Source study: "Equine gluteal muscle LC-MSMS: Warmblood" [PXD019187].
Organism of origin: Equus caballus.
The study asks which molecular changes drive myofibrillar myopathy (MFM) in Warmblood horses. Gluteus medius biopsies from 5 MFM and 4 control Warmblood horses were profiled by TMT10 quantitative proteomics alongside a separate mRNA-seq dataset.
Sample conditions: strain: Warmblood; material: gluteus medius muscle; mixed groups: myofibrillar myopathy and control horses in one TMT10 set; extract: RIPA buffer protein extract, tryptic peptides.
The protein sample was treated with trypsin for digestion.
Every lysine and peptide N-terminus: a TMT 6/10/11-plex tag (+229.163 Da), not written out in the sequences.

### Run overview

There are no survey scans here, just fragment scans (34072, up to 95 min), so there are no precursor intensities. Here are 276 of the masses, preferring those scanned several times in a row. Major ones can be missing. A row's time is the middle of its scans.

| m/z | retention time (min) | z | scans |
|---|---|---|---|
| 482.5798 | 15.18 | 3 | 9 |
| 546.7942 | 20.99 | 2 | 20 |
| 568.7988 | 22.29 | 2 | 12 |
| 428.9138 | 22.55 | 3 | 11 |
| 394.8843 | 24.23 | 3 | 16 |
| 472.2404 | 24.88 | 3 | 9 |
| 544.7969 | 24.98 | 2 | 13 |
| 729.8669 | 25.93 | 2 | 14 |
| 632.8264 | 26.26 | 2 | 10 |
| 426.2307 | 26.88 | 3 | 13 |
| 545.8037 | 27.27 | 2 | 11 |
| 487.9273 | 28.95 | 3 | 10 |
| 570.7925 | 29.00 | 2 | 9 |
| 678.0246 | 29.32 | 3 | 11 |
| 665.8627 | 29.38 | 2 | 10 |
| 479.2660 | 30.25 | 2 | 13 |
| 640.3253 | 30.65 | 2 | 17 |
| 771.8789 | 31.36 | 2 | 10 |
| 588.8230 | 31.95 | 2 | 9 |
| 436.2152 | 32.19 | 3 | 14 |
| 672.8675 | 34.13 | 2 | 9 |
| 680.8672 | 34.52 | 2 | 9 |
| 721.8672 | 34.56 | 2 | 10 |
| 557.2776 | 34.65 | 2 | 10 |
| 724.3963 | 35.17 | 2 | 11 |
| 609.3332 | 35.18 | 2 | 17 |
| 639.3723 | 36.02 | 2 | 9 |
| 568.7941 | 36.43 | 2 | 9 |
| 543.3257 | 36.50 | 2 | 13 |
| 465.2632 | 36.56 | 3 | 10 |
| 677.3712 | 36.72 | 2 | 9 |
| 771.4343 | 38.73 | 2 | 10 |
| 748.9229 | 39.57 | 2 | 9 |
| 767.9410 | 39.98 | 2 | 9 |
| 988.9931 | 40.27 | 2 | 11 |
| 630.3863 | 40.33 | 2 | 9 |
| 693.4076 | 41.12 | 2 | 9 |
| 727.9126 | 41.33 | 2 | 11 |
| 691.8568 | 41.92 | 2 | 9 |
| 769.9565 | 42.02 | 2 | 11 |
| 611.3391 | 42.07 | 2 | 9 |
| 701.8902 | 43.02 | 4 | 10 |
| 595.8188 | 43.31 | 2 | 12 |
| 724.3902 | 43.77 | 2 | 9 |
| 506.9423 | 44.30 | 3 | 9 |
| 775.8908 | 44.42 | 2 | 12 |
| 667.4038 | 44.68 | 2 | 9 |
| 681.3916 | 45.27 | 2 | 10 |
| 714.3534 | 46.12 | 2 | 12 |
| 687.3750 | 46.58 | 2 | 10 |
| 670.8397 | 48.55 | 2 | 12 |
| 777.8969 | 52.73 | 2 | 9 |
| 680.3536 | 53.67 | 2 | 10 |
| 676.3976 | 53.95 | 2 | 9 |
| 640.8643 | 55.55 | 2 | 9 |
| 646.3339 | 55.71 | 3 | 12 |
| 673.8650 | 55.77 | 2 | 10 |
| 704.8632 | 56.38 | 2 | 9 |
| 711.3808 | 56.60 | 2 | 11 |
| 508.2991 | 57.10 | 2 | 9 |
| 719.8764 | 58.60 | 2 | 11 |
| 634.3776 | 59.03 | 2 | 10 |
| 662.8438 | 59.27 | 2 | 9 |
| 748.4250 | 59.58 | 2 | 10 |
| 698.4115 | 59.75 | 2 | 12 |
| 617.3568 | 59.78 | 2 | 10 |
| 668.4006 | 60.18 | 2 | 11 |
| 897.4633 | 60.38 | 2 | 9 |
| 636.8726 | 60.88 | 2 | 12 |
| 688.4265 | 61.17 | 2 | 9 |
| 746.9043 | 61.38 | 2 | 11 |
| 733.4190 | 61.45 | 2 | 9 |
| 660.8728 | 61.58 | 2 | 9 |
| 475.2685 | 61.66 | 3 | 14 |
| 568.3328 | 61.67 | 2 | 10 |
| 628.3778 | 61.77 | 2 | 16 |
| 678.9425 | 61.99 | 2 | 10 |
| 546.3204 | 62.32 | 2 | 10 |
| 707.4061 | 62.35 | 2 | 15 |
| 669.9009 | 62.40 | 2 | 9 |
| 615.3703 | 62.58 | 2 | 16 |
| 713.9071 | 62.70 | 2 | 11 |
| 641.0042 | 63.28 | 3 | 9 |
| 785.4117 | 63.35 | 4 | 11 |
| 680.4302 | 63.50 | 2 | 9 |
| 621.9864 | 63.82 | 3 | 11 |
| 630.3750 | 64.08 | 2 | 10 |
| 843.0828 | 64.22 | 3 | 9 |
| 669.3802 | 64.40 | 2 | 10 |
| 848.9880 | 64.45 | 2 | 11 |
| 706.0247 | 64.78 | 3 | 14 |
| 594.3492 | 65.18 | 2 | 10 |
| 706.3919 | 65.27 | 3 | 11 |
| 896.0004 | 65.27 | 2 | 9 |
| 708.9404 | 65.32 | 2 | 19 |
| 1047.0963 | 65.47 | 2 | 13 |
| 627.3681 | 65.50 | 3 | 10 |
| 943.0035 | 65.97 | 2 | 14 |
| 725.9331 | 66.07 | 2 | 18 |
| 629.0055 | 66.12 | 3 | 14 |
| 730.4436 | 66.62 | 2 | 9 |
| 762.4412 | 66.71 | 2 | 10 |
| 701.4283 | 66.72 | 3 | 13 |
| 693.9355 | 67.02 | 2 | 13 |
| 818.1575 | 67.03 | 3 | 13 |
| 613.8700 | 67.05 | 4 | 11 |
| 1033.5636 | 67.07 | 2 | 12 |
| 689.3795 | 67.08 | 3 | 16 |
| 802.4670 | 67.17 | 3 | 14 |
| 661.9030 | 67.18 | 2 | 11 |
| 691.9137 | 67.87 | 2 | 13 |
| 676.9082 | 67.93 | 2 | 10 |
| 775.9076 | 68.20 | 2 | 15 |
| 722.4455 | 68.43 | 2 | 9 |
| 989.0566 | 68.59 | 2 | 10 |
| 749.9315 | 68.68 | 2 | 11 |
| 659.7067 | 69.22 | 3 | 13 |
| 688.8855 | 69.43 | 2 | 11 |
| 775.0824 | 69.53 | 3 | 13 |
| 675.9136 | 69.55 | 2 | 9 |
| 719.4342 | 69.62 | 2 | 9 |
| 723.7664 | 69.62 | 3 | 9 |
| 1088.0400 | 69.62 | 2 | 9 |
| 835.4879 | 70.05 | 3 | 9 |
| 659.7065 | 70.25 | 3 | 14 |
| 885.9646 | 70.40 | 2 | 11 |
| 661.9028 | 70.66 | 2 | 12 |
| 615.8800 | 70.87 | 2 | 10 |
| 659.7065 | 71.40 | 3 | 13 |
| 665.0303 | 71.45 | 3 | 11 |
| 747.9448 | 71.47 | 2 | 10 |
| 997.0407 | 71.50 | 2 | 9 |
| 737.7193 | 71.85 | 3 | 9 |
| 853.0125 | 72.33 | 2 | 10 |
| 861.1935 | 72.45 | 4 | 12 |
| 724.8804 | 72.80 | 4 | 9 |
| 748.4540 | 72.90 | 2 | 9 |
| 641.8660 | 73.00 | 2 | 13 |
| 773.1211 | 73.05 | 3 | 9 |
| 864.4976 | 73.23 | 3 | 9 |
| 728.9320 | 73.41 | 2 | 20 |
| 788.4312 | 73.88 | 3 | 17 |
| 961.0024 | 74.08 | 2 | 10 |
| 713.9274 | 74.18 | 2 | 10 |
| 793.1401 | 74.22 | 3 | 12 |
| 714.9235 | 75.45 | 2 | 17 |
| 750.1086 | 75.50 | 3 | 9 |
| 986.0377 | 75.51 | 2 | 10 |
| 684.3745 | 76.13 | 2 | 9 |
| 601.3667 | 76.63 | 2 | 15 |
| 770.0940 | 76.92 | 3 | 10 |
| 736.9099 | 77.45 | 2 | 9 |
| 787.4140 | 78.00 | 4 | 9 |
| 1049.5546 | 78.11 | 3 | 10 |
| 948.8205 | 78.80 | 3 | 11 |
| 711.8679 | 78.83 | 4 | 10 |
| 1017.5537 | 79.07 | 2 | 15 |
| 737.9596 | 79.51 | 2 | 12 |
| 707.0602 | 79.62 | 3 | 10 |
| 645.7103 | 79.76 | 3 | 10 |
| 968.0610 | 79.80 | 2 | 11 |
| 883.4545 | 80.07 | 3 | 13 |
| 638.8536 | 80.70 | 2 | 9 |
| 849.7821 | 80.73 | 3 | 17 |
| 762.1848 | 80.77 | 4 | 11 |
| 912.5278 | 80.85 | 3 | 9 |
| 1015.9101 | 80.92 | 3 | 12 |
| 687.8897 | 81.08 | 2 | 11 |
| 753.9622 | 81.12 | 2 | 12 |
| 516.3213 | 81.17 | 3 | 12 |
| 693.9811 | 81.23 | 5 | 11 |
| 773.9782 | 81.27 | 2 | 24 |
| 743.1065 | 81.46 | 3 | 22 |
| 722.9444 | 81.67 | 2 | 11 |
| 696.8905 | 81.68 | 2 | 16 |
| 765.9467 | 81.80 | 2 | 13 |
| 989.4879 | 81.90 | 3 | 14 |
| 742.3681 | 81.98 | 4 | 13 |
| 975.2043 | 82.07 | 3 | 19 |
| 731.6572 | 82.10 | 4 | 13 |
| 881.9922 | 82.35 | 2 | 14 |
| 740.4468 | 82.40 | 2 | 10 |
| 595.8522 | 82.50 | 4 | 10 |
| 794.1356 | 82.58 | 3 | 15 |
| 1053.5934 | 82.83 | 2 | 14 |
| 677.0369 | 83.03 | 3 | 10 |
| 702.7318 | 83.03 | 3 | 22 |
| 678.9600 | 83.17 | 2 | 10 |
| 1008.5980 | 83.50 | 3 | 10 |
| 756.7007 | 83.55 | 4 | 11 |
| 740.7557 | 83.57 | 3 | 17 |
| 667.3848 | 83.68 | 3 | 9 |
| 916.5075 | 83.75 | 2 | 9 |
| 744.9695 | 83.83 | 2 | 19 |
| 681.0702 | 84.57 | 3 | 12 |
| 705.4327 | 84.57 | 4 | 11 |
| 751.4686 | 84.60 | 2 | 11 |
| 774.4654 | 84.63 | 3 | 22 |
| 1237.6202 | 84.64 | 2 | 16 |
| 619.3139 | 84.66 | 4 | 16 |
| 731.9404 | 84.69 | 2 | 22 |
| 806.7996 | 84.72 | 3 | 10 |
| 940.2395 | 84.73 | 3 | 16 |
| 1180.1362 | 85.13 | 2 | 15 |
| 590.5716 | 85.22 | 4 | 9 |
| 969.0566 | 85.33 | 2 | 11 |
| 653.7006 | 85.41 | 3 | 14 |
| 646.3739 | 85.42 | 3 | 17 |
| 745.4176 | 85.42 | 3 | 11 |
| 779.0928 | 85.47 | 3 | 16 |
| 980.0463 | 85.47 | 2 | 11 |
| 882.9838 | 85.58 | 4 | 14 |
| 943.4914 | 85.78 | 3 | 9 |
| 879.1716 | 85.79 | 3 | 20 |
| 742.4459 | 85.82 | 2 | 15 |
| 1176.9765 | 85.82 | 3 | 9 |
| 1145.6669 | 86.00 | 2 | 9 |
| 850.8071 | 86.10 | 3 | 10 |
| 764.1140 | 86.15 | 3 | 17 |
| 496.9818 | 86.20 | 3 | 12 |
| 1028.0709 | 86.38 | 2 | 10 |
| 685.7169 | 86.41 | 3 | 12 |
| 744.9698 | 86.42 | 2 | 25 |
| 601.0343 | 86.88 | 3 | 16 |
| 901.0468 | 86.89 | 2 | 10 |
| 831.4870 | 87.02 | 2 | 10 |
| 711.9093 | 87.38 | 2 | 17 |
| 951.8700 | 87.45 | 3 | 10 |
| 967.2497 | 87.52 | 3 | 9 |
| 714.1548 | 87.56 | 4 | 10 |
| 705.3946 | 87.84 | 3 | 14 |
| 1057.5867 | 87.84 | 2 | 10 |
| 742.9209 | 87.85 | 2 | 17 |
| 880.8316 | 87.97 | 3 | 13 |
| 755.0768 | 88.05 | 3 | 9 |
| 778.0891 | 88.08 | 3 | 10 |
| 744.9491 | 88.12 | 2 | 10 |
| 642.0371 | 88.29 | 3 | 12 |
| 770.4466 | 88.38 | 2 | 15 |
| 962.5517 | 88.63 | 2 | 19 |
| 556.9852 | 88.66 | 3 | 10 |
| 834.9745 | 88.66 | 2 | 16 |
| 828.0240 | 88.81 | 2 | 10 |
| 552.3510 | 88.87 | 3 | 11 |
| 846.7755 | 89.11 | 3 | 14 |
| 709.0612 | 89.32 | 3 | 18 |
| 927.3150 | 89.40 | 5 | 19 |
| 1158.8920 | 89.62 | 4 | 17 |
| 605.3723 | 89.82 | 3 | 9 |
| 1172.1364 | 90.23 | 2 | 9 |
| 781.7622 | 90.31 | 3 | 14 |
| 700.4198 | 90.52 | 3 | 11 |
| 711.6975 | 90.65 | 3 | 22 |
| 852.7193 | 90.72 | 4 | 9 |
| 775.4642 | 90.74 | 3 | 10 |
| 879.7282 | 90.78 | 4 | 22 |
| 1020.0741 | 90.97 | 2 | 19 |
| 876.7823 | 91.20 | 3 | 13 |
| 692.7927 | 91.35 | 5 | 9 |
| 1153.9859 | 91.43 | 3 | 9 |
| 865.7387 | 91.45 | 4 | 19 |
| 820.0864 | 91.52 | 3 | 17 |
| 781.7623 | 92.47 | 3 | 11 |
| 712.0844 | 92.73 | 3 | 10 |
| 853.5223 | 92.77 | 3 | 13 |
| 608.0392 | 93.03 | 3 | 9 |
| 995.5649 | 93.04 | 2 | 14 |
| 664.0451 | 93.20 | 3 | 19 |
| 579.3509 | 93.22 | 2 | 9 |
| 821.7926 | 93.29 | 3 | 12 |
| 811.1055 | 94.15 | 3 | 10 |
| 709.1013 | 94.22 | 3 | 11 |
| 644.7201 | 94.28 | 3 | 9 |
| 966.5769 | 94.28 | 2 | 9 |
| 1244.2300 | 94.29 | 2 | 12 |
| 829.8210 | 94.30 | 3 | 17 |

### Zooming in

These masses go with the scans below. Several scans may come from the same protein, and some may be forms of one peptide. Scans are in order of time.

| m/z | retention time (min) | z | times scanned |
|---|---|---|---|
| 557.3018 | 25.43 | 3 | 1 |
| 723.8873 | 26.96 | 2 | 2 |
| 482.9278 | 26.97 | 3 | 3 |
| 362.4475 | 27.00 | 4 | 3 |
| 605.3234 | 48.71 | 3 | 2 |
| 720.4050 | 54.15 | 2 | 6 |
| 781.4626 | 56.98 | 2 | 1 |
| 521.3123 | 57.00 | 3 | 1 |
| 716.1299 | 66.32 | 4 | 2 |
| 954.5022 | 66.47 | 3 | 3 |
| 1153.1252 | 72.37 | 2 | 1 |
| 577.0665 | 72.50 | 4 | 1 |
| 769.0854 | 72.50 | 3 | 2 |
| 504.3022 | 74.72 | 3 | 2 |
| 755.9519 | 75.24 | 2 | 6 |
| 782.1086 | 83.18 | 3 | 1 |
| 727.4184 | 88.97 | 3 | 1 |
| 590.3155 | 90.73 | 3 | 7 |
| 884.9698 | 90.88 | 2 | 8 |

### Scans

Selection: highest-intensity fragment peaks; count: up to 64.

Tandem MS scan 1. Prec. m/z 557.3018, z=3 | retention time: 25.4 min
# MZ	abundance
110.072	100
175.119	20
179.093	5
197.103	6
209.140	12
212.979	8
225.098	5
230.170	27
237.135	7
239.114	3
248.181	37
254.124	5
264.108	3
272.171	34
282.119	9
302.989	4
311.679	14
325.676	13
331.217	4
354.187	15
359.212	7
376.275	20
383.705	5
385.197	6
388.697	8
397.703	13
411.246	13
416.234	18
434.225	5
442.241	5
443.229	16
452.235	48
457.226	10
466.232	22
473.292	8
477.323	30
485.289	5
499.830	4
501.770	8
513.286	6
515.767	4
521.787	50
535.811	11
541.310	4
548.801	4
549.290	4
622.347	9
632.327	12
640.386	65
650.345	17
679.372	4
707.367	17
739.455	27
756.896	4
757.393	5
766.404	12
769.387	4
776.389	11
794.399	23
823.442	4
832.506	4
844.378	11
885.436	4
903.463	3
Candidates:
1) EGPHGSHVYTK | 99%
Source protein: Alpha-2-macroglobulin (A2M, F6RI47)
Assignments:
y1 +K 376.275
y2 +T 477.323
y3 +Y 640.386
y4 +V 739.455
b1 +E 359.212
b2 +G 416.234
b3 +P 513.286
b4 +H 650.345
b4²⁺ 325.676
b5 +G 707.367
b5²⁺ 354.187
b6 +S 794.399
b6²⁺ 397.703
b7²⁺ +H 466.232
b8²⁺ +V 515.767
b6-H2O 776.389
b6-H2O²⁺ 388.697
b7-H2O²⁺ 457.226
a1 331.217
a3 485.289
a4 622.347
a5 679.372
a6 766.404
int SH-CO 197.103
int HV-CO 209.140
int SH 225.098
int HV 237.135
int HGS-H2O 264.108
int HGS 282.119
imm. H 110.072
whole tag 230.170

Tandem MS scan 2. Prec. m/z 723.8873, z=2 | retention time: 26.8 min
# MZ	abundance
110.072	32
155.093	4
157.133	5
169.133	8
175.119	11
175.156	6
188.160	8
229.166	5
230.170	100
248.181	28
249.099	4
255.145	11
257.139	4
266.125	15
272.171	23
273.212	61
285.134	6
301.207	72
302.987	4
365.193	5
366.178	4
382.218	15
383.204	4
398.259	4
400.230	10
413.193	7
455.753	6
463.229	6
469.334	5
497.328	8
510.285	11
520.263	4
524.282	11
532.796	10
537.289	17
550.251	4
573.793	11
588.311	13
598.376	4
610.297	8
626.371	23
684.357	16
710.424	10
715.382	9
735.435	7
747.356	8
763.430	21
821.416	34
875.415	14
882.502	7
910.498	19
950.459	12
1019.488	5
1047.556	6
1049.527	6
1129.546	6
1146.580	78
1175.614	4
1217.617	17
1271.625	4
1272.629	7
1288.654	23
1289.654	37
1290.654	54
Candidates:
1) APVEHFHQPR | 99%
Source protein: Alpha-2-macroglobulin (A2M, F6RI47)
Assignments:
y1 +R 175.119
y2 +P 272.171
y3 +Q 400.230
y4 +H 537.289
y5 +F 684.357
y6 +H 821.416
y7 +E 950.459
y8 +V 1049.527
y9 +P 1146.580
y9²⁺ 573.793
b1 +A 301.207
b2 +P 398.259
b3 +V 497.328
b4 +E 626.371
b5 +H 763.430
b5²⁺ 382.218
b6 +F 910.498
b6²⁺ 455.753
b7 +H 1047.556
b7²⁺ 524.282
b8 +Q 1175.614
b8²⁺ 588.311
y2-NH3 255.145
y3-NH3 383.204
y4-NH3 520.263
y9-NH3 1129.546
a1 273.212
a3 469.334
a4 598.376
a5 735.435
a6 882.502
prec-NH3²⁺ 715.382
int HF-CO 257.139
int HQ 266.125
int HF 285.134
int VEH 366.178
int FHQ 413.193
int PVEH 463.229
int HFHQ 550.251
int PVEHF 610.297
int PVEHFH 747.356
imm. H 110.072
whole tag 230.170

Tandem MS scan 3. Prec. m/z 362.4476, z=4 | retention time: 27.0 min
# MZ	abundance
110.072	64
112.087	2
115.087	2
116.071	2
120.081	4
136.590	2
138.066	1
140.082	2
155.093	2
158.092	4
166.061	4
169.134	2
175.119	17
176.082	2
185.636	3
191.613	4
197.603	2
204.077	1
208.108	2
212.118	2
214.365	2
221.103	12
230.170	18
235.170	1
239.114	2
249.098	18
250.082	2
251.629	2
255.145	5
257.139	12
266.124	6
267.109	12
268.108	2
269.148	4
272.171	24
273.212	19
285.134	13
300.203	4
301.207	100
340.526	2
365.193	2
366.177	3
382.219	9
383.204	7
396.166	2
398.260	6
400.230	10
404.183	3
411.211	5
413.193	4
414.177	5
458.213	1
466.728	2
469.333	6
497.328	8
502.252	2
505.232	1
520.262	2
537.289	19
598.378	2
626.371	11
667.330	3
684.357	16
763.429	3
Same neutral mass as scan 2, at another charge and at about the same time. Shared peaks include scan 2's b4, b5, b5²⁺, y1, y2, y3, y4 and y5.
Candidates:
1) APVEHFHQPR | 99%
Source protein: Alpha-2-macroglobulin (A2M, F6RI47)
Assignments:
y1 +R 175.119
y2 +P 272.171
y2²⁺ 136.590
y3 +Q 400.230
y4 +H 537.289
y4²⁺ 269.148
y5 +F 684.357
y6²⁺ +H 411.211
b1 +A 301.207
b2 +P 398.260
b3 +V 497.328
b4 +E 626.371
b5 +H 763.429
b5²⁺ 382.219
y1-NH3 158.092
y2-NH3 255.145
y3-NH3 383.204
y4-NH3 520.262
y5-NH3 667.330
y7-H2O²⁺ 466.728
a1 273.212
a3 469.333
a4 598.378
int EH-CO 239.114
int EH-H2O 249.098
int HF-CO 257.139
int HQ 266.124
int EH 267.109
int HF 285.134
int VEH 366.177
int EHF-H2O 396.166
int FHQ 413.193
int EHF 414.177
imm. H 110.072
imm. R-NH3 112.087
imm. F 120.081
whole tag 230.170

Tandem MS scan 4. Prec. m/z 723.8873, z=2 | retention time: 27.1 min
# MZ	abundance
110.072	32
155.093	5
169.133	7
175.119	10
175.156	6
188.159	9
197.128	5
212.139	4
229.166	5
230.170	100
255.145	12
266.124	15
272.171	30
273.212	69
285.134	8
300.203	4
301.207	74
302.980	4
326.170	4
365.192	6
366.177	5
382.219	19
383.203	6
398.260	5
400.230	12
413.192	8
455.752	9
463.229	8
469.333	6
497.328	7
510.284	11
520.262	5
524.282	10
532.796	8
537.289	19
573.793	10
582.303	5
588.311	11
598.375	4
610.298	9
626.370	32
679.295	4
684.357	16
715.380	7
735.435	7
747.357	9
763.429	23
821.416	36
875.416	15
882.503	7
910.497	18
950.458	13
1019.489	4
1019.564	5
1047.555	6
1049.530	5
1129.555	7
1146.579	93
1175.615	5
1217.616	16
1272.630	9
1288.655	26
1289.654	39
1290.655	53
Same precursor as scan 2 and at about the same time. Recurring here: scan 2's y3, y4, y5, y6, y7, y8, y9 and y9²⁺.
Candidates:
1) APVEHFHQPR | 99%
Source protein: Alpha-2-macroglobulin (A2M, F6RI47)
Assignments:
y1 +R 175.119
y2 +P 272.171
y3 +Q 400.230
y4 +H 537.289
y5 +F 684.357
y6 +H 821.416
y7 +E 950.458
y8 +V 1049.530
y9 +P 1146.579
y9²⁺ 573.793
b1 +A 301.207
b2 +P 398.260
b3 +V 497.328
b4 +E 626.370
b5 +H 763.429
b5²⁺ 382.219
b6 +F 910.497
b6²⁺ 455.752
b7 +H 1047.555
b7²⁺ 524.282
b8 +Q 1175.615
b8²⁺ 588.311
y2-NH3 255.145
y3-NH3 383.203
y4-NH3 520.262
y9-NH3 1129.555
a1 273.212
a3 469.333
a4 598.375
a5 735.435
a6 882.503
a7 1019.564
prec-NH3²⁺ 715.380
int PV-CO 169.133
int PV 197.128
int HQ 266.124
int HF 285.134
int PVE 326.170
int VEH 366.177
int FHQ 413.192
int PVEH 463.229
int PVEHF 610.298
int PVEHFH 747.357
imm. H 110.072
whole tag 230.170

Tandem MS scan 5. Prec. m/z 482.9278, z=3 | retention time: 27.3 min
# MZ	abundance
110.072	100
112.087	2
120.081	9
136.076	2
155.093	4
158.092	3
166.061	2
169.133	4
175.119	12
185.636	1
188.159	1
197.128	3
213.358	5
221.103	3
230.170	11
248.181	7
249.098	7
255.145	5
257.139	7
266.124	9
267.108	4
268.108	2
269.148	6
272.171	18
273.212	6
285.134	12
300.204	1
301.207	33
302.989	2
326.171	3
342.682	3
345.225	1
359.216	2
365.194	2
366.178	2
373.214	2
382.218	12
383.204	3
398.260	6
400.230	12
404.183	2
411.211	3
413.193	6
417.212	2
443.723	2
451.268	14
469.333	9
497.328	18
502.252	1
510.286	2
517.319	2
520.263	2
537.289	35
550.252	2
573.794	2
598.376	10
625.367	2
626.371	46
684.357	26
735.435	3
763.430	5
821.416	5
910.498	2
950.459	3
The same neutral mass as scan 3, at another charge and at about the same time. Recurring here: that scan's b5²⁺, y1, y2, y3, y4, y4²⁺, y5 and y6²⁺.
Candidates:
1) APVEHFHQPR | 99%
Source protein: Alpha-2-macroglobulin (A2M, F6RI47)
Assignments:
y1 +R 175.119
y2 +P 272.171
y3 +Q 400.230
y4 +H 537.289
y4²⁺ 269.148
y5 +F 684.357
y5²⁺ 342.682
y6 +H 821.416
y6²⁺ 411.211
y7 +E 950.459
y9²⁺ +PV 573.794
b1 +A 301.207
b2 +P 398.260
b3 +V 497.328
b4 +E 626.371
b5 +H 763.430
b5²⁺ 382.218
b6 +F 910.498
y1-NH3 158.092
y2-NH3 255.145
y3-NH3 383.204
y4-NH3 520.263
b5-H2O²⁺ 373.214
a1 273.212
a3 469.333
a4 598.376
a5 735.435
int PV-CO 169.133
int PV 197.128
int EH-H2O 249.098
int HF-CO 257.139
int HQ 266.124
int EH 267.108
int HF 285.134
int PVE 326.171
int VEH 366.178
int FHQ 413.193
int HFHQ 550.252
imm. H 110.072
imm. R-NH3 112.087
imm. F 120.081
whole tag 230.170

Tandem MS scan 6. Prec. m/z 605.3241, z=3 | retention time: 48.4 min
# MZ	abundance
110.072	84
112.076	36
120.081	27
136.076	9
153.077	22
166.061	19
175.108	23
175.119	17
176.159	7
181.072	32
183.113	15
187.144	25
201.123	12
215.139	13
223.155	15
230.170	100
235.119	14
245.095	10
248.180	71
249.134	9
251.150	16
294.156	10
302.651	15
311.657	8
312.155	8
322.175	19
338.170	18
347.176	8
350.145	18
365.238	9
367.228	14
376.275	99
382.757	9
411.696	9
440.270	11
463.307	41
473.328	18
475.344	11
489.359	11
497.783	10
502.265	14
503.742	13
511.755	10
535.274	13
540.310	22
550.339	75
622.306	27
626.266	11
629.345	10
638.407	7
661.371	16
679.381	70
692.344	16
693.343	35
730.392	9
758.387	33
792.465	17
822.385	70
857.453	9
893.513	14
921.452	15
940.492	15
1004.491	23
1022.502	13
Candidates:
1) TGM(ox)SAEVTIESSK | 99%
Source protein: Alpha-2-macroglobulin (A2M, F6RI47)
Assignments:
y1 +K 376.275
y2 +S 463.307
y3 +S 550.339
y4 +E 679.381
y5 +I 792.465
y6 +T 893.513
b3 +TGM(ox) 535.274
b4 +S 622.306
b5 +A 693.343
b6 +E 822.385
b7 +V 921.452
b8 +T 1022.502
y2-H2O²⁺ 223.155
y4-H2O 661.371
b5-CH4SO 629.345
b6-CH4SO 758.387
b7-CH4SO 857.453
b8-H2O 1004.491
whole tag 230.170

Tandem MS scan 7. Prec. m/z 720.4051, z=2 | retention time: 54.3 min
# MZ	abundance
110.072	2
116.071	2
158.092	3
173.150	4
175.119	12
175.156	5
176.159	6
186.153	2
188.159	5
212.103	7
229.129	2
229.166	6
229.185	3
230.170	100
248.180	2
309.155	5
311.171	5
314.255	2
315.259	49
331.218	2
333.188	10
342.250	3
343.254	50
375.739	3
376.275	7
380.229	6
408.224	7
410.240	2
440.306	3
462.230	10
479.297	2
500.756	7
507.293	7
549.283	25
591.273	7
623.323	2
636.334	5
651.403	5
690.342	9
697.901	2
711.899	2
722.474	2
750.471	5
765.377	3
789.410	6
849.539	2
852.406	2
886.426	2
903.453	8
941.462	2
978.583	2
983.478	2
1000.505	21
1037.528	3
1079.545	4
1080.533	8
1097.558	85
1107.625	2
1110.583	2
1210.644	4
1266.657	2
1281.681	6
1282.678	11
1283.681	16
Candidates:
1) LPPNVVEESAR | 99%
Source protein: Alpha-2-macroglobulin (A2M, F6RI47)
Assignments:
y1 +R 175.119
y3 +SA 333.188
y4 +E 462.230
y5 +E 591.273
y6 +V 690.342
y7 +V 789.410
y8 +N 903.453
y9 +P 1000.505
y9²⁺ 500.756
y10 +P 1097.558
y10²⁺ 549.283
b1 +L 343.254
b2 +P 440.306
b4 +PN 651.403
b5 +V 750.471
b6 +V 849.539
b7 +E 978.583
b8 +E 1107.625
y1-NH3 158.092
y2-NH3 229.129
y8-NH3 886.426
y9-NH3 983.478
y10-H2O 1079.545
y10-NH3 1080.533
a1 315.259
a5 722.474
prec-NH3²⁺ 711.899
int PN 212.103
int PPN 309.155
int PNV 311.171
int PPNV 408.224
int PNVV 410.240
int PPNVV 507.293
int PPNVVE 636.334
whole tag 230.170

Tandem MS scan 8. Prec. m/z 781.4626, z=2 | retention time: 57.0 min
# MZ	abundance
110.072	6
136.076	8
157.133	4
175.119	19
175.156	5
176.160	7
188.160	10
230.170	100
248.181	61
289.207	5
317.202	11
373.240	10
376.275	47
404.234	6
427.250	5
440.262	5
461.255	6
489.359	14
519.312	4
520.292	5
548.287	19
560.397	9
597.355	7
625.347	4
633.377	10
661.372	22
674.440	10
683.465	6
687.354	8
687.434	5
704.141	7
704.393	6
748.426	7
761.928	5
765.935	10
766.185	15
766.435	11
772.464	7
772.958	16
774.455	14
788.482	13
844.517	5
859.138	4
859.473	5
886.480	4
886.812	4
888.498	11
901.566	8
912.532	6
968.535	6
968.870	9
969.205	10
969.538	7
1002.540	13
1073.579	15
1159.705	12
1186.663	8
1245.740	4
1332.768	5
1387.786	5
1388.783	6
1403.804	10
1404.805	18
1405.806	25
Candidates:
1) SSGSLLNNAIK | 99%
Source protein: Alpha-2-macroglobulin (A2M, F6RI47)
Assignments:
y1 +K 376.275
y2 +I 489.359
y3 +A 560.397
y4 +N 674.440
y5 +N 788.482
y6 +L 901.566
y10 1245.740
b1 +S 317.202
b2 +S 404.234
b3 +G 461.255
b4 +S 548.287
b5 +L 661.372
b6 +L 774.455
b7 +N 888.498
b8 +N 1002.540
b9 +A 1073.579
b10 +I 1186.663
a1 289.207
a4 520.292
a5 633.377
prec-H2O²⁺ 772.464
prec-NH3²⁺ 772.958
whole tag 230.170

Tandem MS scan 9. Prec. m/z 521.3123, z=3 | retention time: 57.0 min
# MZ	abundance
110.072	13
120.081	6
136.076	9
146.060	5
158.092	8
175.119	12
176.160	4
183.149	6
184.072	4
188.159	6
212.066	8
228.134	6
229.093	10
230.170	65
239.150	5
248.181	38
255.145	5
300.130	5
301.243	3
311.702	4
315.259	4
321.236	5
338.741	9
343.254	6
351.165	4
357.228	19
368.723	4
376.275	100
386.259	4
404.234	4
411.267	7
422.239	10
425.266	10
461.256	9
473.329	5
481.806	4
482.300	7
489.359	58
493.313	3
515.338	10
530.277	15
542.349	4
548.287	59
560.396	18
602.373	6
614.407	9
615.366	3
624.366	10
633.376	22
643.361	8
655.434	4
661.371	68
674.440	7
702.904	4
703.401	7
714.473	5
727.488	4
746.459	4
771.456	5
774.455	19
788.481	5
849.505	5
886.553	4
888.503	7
The same neutral mass as scan 8, in a different charge state and at about the same time. Recurring here: scan 8's b5, b6, b7, y1, y2, y3, y4 and y5.
Candidates:
1) SSGSLLNNAIK | 99%
Source protein: Alpha-2-macroglobulin (A2M, F6RI47)
Assignments:
y1 +K 376.275
y2 +I 489.359
y3 +A 560.396
y4 +N 674.440
y5 +N 788.481
b2 +SS 404.234
b3 +G 461.256
b4 +S 548.287
b5 +L 661.371
b6 +L 774.455
b7 +N 888.503
y5-NH3 771.456
b4-H2O 530.277
b5-H2O 643.361
a5 633.376
a6 746.459
int LN 228.134
int NN 229.093
int NNA 300.130
whole tag 230.170

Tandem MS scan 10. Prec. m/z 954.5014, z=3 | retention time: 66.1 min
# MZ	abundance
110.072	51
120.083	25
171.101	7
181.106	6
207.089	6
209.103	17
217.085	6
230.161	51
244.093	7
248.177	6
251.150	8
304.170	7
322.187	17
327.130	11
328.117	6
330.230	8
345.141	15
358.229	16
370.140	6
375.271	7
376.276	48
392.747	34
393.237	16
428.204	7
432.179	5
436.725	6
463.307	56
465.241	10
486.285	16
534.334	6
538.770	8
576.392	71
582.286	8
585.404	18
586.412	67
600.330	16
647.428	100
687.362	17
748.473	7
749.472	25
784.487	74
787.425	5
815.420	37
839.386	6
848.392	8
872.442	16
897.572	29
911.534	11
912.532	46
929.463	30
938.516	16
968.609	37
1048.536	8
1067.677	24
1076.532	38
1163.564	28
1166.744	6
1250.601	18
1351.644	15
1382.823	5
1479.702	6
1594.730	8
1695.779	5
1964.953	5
Candidates:
1) QQNSQGGFSSTQDTVVALHALSK | 99%
Source protein: Alpha-2-macroglobulin (A2M, F6RI47)
Assignments:
y1 +K 376.276
y2 +S 463.307
y3 +L 576.392
y4 +A 647.428
y5 +H 784.487
y5²⁺ 392.747
y6 +L 897.572
y7 +A 968.609
y8 +V 1067.677
y9 +V 1166.744
y11 +DT 1382.823
b1 +Q 358.229
b2 +Q 486.285
b3 +N 600.330
b4 +S 687.362
b5 +Q 815.420
b6 +G 872.442
b7 +G 929.463
b8 +F 1076.532
b9 +S 1163.564
b10 +S 1250.601
b11 +T 1351.644
b12 +Q 1479.702
b13 +D 1594.730
b14 +T 1695.779
b17 +VVA 1964.953
a1 330.230
a5 787.425
a8 1048.536
int HA 209.103
int QD 244.093
int LH 251.150
int ALH 322.187
int TQD-H2O 327.130
int TQD 345.141
imm. H 110.072
imm. F 120.083

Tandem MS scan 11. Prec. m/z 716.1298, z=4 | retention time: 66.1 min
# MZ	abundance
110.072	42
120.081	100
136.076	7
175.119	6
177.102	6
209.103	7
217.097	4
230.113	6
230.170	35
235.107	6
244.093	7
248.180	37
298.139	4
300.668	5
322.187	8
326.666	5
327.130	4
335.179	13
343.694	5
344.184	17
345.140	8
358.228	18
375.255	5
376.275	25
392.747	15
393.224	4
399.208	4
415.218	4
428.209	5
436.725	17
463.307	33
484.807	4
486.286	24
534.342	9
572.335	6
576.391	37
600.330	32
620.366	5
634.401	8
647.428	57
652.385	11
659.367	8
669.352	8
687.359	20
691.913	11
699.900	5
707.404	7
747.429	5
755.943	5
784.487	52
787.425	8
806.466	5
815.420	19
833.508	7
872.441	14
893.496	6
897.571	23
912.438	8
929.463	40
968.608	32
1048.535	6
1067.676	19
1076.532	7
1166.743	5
The same neutral mass as scan 10, in a different charge state and at about the same time. Shared peaks include that scan's y3, y4, y5, y5²⁺, y6, y7, y8 and y9.
Candidates:
1) QQNSQGGFSSTQDTVVALHALSK | 99%
Source protein: Alpha-2-macroglobulin (A2M, F6RI47)
Assignments:
y1 +K 376.275
y2 +S 463.307
y3 +L 576.391
y4 +A 647.428
y5 +H 784.487
y5²⁺ 392.747
y6 +L 897.571
y7 +A 968.608
y7²⁺ 484.807
y8 +V 1067.676
y8²⁺ 534.342
y9 +V 1166.743
y10²⁺ +T 634.401
y11²⁺ +D 691.913
y12²⁺ +Q 755.943
y13²⁺ +T 806.466
y15²⁺ +SS 893.496
b1 +Q 358.228
b2 +Q 486.286
b3 +N 600.330
b4 +S 687.359
b5 +Q 815.420
b6 +G 872.441
b7 +G 929.463
b8 +F 1076.532
y12-NH3²⁺ 747.429
b4-H2O 669.352
b7-NH3 912.438
a3 572.335
a4 659.367
a5 787.425
a8 1048.535
int HA 209.103
int FS-H2O 217.097
int TQ 230.113
int FS 235.107
int QD 244.093
int ALH 322.187
int TQD-H2O 327.130
int TQD 345.140
int ALHA 393.224
int DTVV 415.218
imm. H 110.072
imm. F 120.081
whole tag 230.170

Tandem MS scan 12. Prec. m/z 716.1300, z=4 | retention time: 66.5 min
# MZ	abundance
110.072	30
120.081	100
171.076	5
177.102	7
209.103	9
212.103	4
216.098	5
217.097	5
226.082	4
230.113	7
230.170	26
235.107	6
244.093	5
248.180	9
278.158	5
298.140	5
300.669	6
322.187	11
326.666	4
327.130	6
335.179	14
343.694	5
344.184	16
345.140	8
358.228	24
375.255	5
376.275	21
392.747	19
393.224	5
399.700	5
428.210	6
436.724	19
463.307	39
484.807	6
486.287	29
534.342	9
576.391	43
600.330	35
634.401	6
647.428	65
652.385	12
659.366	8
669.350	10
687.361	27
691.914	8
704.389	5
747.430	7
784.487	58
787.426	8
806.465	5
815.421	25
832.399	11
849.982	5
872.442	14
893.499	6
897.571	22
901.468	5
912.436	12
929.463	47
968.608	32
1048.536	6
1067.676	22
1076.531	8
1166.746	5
Same precursor as scan 11 and at about the same time. The peaks in common include that scan's y7²⁺, y8, y8²⁺, y9, y10²⁺, y11²⁺, y13²⁺ and y15²⁺.
Candidates:
1) QQNSQGGFSSTQDTVVALHALSK | 99%
Source protein: Alpha-2-macroglobulin (A2M, F6RI47)
Assignments:
y1 +K 376.275
y2 +S 463.307
y3 +L 576.391
y4 +A 647.428
y5 +H 784.487
y5²⁺ 392.747
y6 +L 897.571
y7 +A 968.608
y7²⁺ 484.807
y8 +V 1067.676
y8²⁺ 534.342
y9 +V 1166.746
y10²⁺ +T 634.401
y11²⁺ +D 691.914
y13²⁺ +TQ 806.465
y14²⁺ +S 849.982
y15²⁺ +S 893.499
b1 +Q 358.228
b2 +Q 486.287
b3 +N 600.330
b4 +S 687.361
b5 +Q 815.421
b6 +G 872.442
b7 +G 929.463
b8 +F 1076.531
y12-NH3²⁺ 747.430
b4-H2O 669.350
b7-NH3 912.436
a4 659.366
a5 787.426
a7 901.468
a8 1048.536
int HA 209.103
int TQ-H2O 212.103
int SQ 216.098
int FS-H2O 217.097
int TQ 230.113
int FS 235.107
int QD 244.093
int ALH 322.187
int TQD-H2O 327.130
int TQD 345.140
int ALHA 393.224
imm. H 110.072
imm. F 120.081
whole tag 230.170

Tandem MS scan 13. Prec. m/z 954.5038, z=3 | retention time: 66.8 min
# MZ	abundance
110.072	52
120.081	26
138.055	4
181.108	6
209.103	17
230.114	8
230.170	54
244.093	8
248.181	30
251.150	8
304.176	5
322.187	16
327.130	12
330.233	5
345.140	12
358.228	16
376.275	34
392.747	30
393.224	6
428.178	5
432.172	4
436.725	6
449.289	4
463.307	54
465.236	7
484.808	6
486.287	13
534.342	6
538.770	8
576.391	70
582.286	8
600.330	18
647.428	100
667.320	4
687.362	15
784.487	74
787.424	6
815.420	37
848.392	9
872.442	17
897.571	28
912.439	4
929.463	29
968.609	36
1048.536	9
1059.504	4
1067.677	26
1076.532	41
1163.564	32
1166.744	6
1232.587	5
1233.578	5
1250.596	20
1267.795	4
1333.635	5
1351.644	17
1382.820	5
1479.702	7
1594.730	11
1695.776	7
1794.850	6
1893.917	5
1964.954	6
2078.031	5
The same neutral mass as scan 11, in a different charge state. Recurring here: scan 11's y5, y5²⁺, y6, y7, y7²⁺, y8, y8²⁺ and y9.
Candidates:
1) QQNSQGGFSSTQDTVVALHALSK | 99%
Source protein: Alpha-2-macroglobulin (A2M, F6RI47)
Assignments:
y1 +K 376.275
y2 +S 463.307
y3 +L 576.391
y4 +A 647.428
y5 +H 784.487
y5²⁺ 392.747
y6 +L 897.571
y6²⁺ 449.289
y7 +A 968.609
y7²⁺ 484.808
y8 +V 1067.677
y8²⁺ 534.342
y9 +V 1166.744
y10 +T 1267.795
y11 +D 1382.820
b1 +Q 358.228
b2 +Q 486.287
b3 +N 600.330
b4 +S 687.362
b5 +Q 815.420
b6 +G 872.442
b7 +G 929.463
b8 +F 1076.532
b9 +S 1163.564
b10 +S 1250.596
b11 +T 1351.644
b12 +Q 1479.702
b13 +D 1594.730
b14 +T 1695.776
b15 +V 1794.850
b16 +V 1893.917
b17 +A 1964.954
b18 +L 2078.031
b7-NH3 912.439
b8-NH3 1059.504
b10-H2O 1232.587
b10-NH3 1233.578
b11-H2O 1333.635
a1 330.233
a5 787.424
a8 1048.536
int HA-CO 181.108
int HA 209.103
int TQ 230.114
int QD 244.093
int LH 251.150
int ALH 322.187
int TQD-H2O 327.130
int TQD 345.140
int ALHA 393.224
int STQD 432.172
imm. H 110.072
imm. F 120.081
whole tag 230.170

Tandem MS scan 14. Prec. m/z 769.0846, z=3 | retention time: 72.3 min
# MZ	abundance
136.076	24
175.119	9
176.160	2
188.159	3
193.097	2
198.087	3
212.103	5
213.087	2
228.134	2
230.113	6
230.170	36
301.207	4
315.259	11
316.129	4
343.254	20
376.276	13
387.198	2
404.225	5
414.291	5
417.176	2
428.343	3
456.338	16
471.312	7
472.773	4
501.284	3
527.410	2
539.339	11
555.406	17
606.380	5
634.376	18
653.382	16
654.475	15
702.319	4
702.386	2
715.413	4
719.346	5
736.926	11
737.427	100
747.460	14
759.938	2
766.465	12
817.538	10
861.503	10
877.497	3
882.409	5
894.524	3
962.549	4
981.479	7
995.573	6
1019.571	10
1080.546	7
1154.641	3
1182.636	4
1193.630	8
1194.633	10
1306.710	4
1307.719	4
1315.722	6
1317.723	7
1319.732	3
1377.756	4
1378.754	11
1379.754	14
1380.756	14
Candidates:
1) AIGYLNTGYQTQLNYK | 99%
Source protein: Alpha-2-macroglobulin (A2M, F6RI47)
Assignments:
y1 +K 376.276
y2 +Y 539.339
y3 +N 653.382
y4 +L 766.465
y5 +Q 894.524
y6 +T 995.573
b1 +A 301.207
b2 +I 414.291
b3 +G 471.312
b4 +Y 634.376
b5 +L 747.460
b6 +N 861.503
b7 +T 962.549
b8 +G 1019.571
b9 +Y 1182.636
y5-NH3 877.497
a4 606.380
a9 1154.641
imm. Y 136.076
whole tag 230.170

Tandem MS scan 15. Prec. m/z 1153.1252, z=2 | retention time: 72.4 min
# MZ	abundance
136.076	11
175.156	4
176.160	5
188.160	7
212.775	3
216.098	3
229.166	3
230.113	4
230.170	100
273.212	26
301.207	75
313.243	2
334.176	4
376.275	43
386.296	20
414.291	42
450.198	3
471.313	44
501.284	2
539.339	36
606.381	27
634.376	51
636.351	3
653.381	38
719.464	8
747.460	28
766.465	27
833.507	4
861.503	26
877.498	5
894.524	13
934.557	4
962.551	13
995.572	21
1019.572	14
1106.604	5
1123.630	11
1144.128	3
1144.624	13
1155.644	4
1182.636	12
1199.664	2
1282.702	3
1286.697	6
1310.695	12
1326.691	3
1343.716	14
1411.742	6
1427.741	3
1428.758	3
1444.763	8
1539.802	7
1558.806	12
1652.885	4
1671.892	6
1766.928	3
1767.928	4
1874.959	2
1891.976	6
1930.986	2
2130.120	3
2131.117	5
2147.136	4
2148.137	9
Same neutral mass as scan 14, at another charge and at about the same time. The peaks in common include scan 14's b8, b9, y1, y2, y3, y4, y5 and y6.
Candidates:
1) AIGYLNTGYQTQLNYK | 99%
Source protein: Alpha-2-macroglobulin (A2M, F6RI47)
Assignments:
y1 +K 376.275
y2 +Y 539.339
y3 +N 653.381
y4 +L 766.465
y5 +Q 894.524
y6 +T 995.572
y7 +Q 1123.630
y8 +Y 1286.697
y9 +G 1343.716
y10 +T 1444.763
y11 +N 1558.806
y12 +L 1671.892
y14 +GY 1891.976
b1 +A 301.207
b2 +I 414.291
b3 +G 471.313
b4 +Y 634.376
b5 +L 747.460
b6 +N 861.503
b7 +T 962.551
b8 +G 1019.572
b9 +Y 1182.636
b10 +Q 1310.695
b11 +T 1411.742
b12 +Q 1539.802
b13 +L 1652.885
b14 +N 1766.928
y3-NH3 636.351
y5-NH3 877.498
y7-NH3 1106.604
y9-NH3 1326.691
y10-NH3 1427.741
y14-NH3 1874.959
a1 273.212
a2 386.296
a4 606.381
a5 719.464
a6 833.507
a7 934.557
a10 1282.702
prec-H2O²⁺ 1144.128
prec-NH3²⁺ 1144.624
int NT 216.098
int QT 230.113
int IGY 334.176
int TGYQ 450.198
imm. Y 136.076
whole tag 230.170
b14 13C 1767.928

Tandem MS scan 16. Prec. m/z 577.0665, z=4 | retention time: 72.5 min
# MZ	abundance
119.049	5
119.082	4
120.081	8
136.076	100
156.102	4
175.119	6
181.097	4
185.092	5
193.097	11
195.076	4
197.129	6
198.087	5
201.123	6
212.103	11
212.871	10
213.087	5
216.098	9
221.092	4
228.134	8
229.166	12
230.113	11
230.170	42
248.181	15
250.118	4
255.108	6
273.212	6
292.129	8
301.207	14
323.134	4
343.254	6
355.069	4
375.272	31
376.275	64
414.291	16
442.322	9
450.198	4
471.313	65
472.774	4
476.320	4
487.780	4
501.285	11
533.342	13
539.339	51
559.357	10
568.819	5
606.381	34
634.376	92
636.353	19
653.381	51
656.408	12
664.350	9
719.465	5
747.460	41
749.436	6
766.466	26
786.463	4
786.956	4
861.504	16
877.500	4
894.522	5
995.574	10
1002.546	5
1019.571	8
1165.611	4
The same neutral mass as scan 15, at another charge and at about the same time. Shared peaks include scan 15's b6, b8, y1, y2, y3, y4, y5 and y6.
Candidates:
1) AIGYLNTGYQTQLNYK | 99%
Source protein: Alpha-2-macroglobulin (A2M, F6RI47)
Assignments:
y1 +K 376.275
y2 +Y 539.339
y3 +N 653.381
y4 +L 766.466
y5 +Q 894.522
y6 +T 995.574
b1 +A 301.207
b2 +I 414.291
b3 +G 471.313
b4 +Y 634.376
b5 +L 747.460
b6 +N 861.504
b8 +TG 1019.571
y3-NH3 636.353
y4-NH3 749.436
y5-NH3 877.500
b8-NH3 1002.546
b9-NH3 1165.611
a1 273.212
a4 606.381
a5 719.465
int GY-CO 193.097
int NT-H2O 198.087
int QT-H2O 212.103
int NT 216.098
int GY 221.092
int LN 228.134
int QT 230.113
int YQ 292.129
int TGYQ 450.198
imm. Y 136.076
whole tag 230.170

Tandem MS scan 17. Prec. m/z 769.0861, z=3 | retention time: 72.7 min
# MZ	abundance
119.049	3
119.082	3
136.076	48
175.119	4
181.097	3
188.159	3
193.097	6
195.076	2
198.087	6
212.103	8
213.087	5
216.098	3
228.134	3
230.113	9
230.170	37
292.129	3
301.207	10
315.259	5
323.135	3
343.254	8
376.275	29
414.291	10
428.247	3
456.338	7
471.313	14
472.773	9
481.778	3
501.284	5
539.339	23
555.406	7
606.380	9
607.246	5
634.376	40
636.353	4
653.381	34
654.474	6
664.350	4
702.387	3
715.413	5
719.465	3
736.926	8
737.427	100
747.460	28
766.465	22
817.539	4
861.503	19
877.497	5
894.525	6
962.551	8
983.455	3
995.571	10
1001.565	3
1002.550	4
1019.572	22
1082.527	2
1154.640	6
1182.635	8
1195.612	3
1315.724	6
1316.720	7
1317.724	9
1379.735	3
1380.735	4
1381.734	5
Same neutral mass as scan 16, in a different charge state and at about the same time. The peaks in common include scan 16's b6, b8, y1, y2, y3, y4, y5 and y6.
Candidates:
1) AIGYLNTGYQTQLNYK | 99%
Source protein: Alpha-2-macroglobulin (A2M, F6RI47)
Assignments:
y1 +K 376.275
y2 +Y 539.339
y3 +N 653.381
y4 +L 766.465
y5 +Q 894.525
y6 +T 995.571
b1 +A 301.207
b2 +I 414.291
b3 +G 471.313
b4 +Y 634.376
b5 +L 747.460
b6 +N 861.503
b7 +T 962.551
b8 +G 1019.572
b9 +Y 1182.635
y3-NH3 636.353
y5-NH3 877.497
b8-H2O 1001.565
b8-NH3 1002.550
a4 606.380
a5 719.465
a9 1154.640
int NT-H2O 198.087
int QT-H2O 212.103
int NT 216.098
int LN 228.134
int QT 230.113
int YQ 292.129
imm. Y 136.076
whole tag 230.170

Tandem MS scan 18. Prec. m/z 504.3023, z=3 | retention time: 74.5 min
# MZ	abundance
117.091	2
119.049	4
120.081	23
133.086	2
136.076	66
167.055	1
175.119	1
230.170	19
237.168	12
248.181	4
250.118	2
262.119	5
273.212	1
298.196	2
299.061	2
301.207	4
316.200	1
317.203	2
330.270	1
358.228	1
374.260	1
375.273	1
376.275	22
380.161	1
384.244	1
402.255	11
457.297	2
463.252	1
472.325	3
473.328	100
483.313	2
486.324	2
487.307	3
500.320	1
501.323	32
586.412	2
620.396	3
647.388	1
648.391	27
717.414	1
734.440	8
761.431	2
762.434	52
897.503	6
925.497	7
Candidates:
1) ATVFNYLPK | 99%
Source protein: Alpha-2-macroglobulin (A2M, F6RI47)
Assignments:
y1 +K 376.275
y2 +P 473.328
y2²⁺ 237.168
y3 +L 586.412
b1 +A 301.207
b2 +T 402.255
b3 +V 501.323
b4 +F 648.391
b5 +N 762.434
b6 +Y 925.497
b2-H2O 384.244
b3-H2O 483.313
a1 273.212
a2 374.260
a4 620.396
a5 734.440
a6 897.503
int FN 262.119
imm. F 120.081
imm. Y 136.076
whole tag 230.170

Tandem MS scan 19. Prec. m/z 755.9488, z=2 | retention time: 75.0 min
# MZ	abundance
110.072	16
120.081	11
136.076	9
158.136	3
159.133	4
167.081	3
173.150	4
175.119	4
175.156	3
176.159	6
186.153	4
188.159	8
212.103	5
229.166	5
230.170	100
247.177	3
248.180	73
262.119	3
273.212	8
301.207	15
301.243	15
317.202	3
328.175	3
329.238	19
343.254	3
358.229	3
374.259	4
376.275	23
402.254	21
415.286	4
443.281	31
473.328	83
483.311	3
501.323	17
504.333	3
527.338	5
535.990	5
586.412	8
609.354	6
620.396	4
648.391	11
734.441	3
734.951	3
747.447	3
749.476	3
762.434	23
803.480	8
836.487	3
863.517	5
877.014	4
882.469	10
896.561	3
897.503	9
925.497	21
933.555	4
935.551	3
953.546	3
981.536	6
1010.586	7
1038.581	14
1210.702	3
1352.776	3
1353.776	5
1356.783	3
Same neutral mass as scan 18, at another charge and at about the same time. Recurring here: scan 18's b2, b3, b4, b5, b6, y1, y2 and y3.
Candidates:
1) ATVFNYLPK | 99%
Source protein: Alpha-2-macroglobulin (A2M, F6RI47)
Assignments:
y1 +K 376.275
y2 +P 473.328
y3 +L 586.412
y4 +Y 749.476
y5 +N 863.517
y6 +F 1010.586
y8 +TV 1210.702
b1 +A 301.207
b2 +T 402.254
b3 +V 501.323
b4 +F 648.391
b5 +N 762.434
b6 +Y 925.497
b7 +L 1038.581
b3-H2O 483.311
a1 273.212
a2 374.259
a4 620.396
a5 734.441
a6 897.503
prec-NH3²⁺ 747.447
int FN 262.119
imm. F 120.081
imm. Y 136.076
whole tag 230.170

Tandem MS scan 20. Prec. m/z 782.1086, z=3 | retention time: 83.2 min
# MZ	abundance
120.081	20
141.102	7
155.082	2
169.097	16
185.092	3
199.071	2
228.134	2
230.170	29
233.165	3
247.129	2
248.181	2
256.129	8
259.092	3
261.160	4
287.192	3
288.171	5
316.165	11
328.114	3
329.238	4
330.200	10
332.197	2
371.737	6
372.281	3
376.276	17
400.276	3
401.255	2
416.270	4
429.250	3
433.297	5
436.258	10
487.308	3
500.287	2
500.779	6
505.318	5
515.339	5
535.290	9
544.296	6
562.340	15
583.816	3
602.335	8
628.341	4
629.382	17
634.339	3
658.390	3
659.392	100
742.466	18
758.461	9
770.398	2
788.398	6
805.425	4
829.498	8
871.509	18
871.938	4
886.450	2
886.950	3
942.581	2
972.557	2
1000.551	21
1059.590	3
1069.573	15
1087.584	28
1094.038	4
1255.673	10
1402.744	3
Candidates:
1) VSVNLEESPAFLAVPGEK | 99%
Source protein: Alpha-2-macroglobulin (A2M, F6RI47)
Assignments:
y1 +K 376.276
y2 +E 505.318
y3 +G 562.340
y4 +P 659.392
y4²⁺ 330.200
y5 +V 758.461
y6 +A 829.498
y7 +L 942.581
b1 +V 329.238
b2 +S 416.270
b3 +V 515.339
b4 +N 629.382
b5 +L 742.466
b6 +E 871.509
b7 +E 1000.551
b8 +S 1087.584
b10 +PA 1255.673
b11 +F 1402.744
y2-H2O 487.308
b8-H2O 1069.573
a7 972.557
a8 1059.590
int PA-CO 141.102
int PG 155.082
int PA 169.097
int SP 185.092
int NL 228.134
int FL-CO 233.165
int SPA 256.129
int EE 259.092
int FL 261.160
int PAF 316.165
int AFL 332.197
int PAFL 429.250
int PAFLA 500.287
imm. F 120.081
whole tag 230.170

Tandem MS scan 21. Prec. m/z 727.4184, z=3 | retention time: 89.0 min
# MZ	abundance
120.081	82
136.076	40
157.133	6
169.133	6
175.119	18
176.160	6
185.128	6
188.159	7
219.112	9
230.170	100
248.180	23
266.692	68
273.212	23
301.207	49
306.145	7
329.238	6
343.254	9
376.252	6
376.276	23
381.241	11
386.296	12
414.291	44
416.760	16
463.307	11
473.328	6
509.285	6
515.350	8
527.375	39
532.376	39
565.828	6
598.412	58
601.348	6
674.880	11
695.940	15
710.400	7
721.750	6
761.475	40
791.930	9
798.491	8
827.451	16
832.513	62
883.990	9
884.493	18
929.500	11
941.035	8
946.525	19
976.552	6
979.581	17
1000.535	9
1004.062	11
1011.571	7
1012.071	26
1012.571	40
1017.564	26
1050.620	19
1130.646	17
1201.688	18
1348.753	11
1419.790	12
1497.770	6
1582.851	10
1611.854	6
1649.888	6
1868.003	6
Candidates:
1) ALLAYAFALAGNQDKR | 99%
Source protein: Alpha-2-macroglobulin (A2M, F6RI47)
Assignments:
y1 +R 175.119
y2 +K 532.376
y2²⁺ 266.692
y6 946.525
y7 +A 1017.564
y7²⁺ 509.285
y8 +L 1130.646
y8²⁺ 565.828
y9 +A 1201.688
y9²⁺ 601.348
y10 +F 1348.753
y10²⁺ 674.880
y11 +A 1419.790
y11²⁺ 710.400
y12 +Y 1582.851
y12²⁺ 791.930
y13²⁺ +A 827.451
y14²⁺ +L 883.990
b1 +A 301.207
b2 +L 414.291
b3 +L 527.375
b4 +A 598.412
b5 +Y 761.475
b6 +A 832.513
b7 +F 979.581
b8 +A 1050.620
y2-NH3 515.350
y6-NH3 929.500
y7-NH3 1000.535
a1 273.212
a2 386.296
prec-NH3³⁺ 721.750
int LA-CO 157.133
int LA 185.128
int AF 219.112
int AYA 306.145
imm. F 120.081
imm. Y 136.076
whole tag 230.170
y14²⁺ 13C 884.493

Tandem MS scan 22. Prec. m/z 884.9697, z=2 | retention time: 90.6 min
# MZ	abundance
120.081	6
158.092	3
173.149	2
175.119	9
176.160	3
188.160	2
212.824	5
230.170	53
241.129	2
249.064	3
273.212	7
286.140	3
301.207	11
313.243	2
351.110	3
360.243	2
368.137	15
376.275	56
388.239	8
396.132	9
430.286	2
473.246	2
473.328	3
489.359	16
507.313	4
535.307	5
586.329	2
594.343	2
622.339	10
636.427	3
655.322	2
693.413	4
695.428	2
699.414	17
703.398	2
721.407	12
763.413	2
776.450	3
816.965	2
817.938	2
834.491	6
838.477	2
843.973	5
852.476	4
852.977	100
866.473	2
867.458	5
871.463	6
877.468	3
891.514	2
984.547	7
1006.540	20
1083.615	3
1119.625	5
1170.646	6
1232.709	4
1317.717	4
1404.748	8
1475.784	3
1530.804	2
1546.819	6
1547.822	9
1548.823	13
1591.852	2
Candidates:
1) ASFSVLGDILGSAM(ox)R | 99%
Source protein: Alpha-2-macroglobulin (A2M, F6RI47)
Assignments:
y1 +R 175.119
y7 763.413
b1 +A 301.207
b2 +S 388.239
b3 +F 535.307
b4 +S 622.339
b5 +V 721.407
b6 +L 834.491
b7 +G 891.514
b8 +D 1006.540
b9 +I 1119.625
b10 +L 1232.709
y1-NH3 158.092
y5-CH4SO 473.246
y6-CH4SO 586.329
y7-CH4SO 699.414
y9-CH4SO 871.463
y10-CH4SO 984.547
y11-CH4SO 1083.615
y12-CH4SO 1170.646
y13-CH4SO 1317.717
y14-CH4SO 1404.748
b5-H2O 703.398
a1 273.212
a2 360.243
a3 507.313
a4 594.343
a5 693.413
prec-CH4SO²⁺ 852.977
int LGD 286.140
imm. F 120.081
whole tag 230.170

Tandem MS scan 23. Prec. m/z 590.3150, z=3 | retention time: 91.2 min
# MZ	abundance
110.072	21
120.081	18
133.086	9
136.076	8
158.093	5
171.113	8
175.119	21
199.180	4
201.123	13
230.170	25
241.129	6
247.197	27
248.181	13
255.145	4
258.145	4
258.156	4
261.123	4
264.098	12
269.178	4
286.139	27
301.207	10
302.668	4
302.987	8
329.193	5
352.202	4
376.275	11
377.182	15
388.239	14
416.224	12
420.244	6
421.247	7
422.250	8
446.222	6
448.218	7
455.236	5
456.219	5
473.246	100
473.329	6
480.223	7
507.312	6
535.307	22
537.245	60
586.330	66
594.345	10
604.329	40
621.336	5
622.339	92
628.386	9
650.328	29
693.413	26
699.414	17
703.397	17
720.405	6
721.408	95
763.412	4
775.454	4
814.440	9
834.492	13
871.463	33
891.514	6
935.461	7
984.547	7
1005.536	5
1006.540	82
Same neutral mass as scan 22, in a different charge state. Recurring here: scan 22's b3, b4, b5, b6, b7, b8, y1 and y7.
Candidates:
1) ASFSVLGDILGSAM(ox)R | 99%
Source protein: Alpha-2-macroglobulin (A2M, F6RI47)
Assignments:
y1 +R 175.119
y4 +SAM(ox) 480.223
y5 +G 537.245
y6 +L 650.328
y7 +I 763.412
y9 +GD 935.461
b1 +A 301.207
b2 +S 388.239
b3 +F 535.307
b4 +S 622.339
b5 +V 721.408
b6 +L 834.492
b7 +G 891.514
b8 +D 1006.540
y1-NH3 158.093
y2-CH4SO 258.156
y3-CH4SO 329.193
y4-CH4SO 416.224
y5-CH4SO 473.246
y6-CH4SO 586.330
y7-CH4SO 699.414
y8-CH4SO 814.440
y9-CH4SO 871.463
y10-CH4SO 984.547
b4-H2O 604.329
b5-H2O 703.397
a3 507.312
a4 594.345
a5 693.413
int LG 171.113
int LGS 258.145
int LGD 286.139
imm. F 120.081
whole tag 230.170

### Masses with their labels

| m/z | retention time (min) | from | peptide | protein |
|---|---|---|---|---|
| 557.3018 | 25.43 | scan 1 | EGPHGSHVYTK | A2M |
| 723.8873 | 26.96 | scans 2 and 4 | APVEHFHQPR | A2M |
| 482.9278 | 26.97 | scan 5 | APVEHFHQPR | A2M |
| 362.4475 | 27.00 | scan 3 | APVEHFHQPR | A2M |
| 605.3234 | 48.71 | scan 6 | TGM(ox)SAEVTIESSK | A2M |
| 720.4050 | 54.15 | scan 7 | LPPNVVEESAR | A2M |
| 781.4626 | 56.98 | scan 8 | SSGSLLNNAIK | A2M |
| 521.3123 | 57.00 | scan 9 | SSGSLLNNAIK | A2M |
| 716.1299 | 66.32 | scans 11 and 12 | QQNSQGGFSSTQDTVVALHALSK | A2M |
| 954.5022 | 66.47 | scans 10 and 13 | QQNSQGGFSSTQDTVVALHALSK | A2M |
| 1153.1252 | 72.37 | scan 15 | AIGYLNTGYQTQLNYK | A2M |
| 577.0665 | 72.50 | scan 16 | AIGYLNTGYQTQLNYK | A2M |
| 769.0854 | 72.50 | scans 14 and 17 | AIGYLNTGYQTQLNYK | A2M |
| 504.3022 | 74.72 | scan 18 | ATVFNYLPK | A2M |
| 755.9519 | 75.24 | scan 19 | ATVFNYLPK | A2M |
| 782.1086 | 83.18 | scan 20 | VSVNLEESPAFLAVPGEK | A2M |
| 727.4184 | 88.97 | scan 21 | ALLAYAFALAGNQDKR | A2M |
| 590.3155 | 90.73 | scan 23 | ASFSVLGDILGSAM(ox)R | A2M |
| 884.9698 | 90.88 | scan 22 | ASFSVLGDILGSAM(ox)R | A2M |

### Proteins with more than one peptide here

- Scans 1, 2, 3, 4, 5, 6, 7, 8, 9, 10, 11, 12, 13, 14, 15, 16, 17, 18, 19, 20, 21, 22 and 23: 11 peptides of Alpha-2-macroglobulin (A2M, F6RI47). These scans cover residues 815-823, 827-844, 938-963, 1007-1022, 1085-1095, 1140-1166, 1194-1203, 1244-1266 and 1275-1287 of its 1476 residues.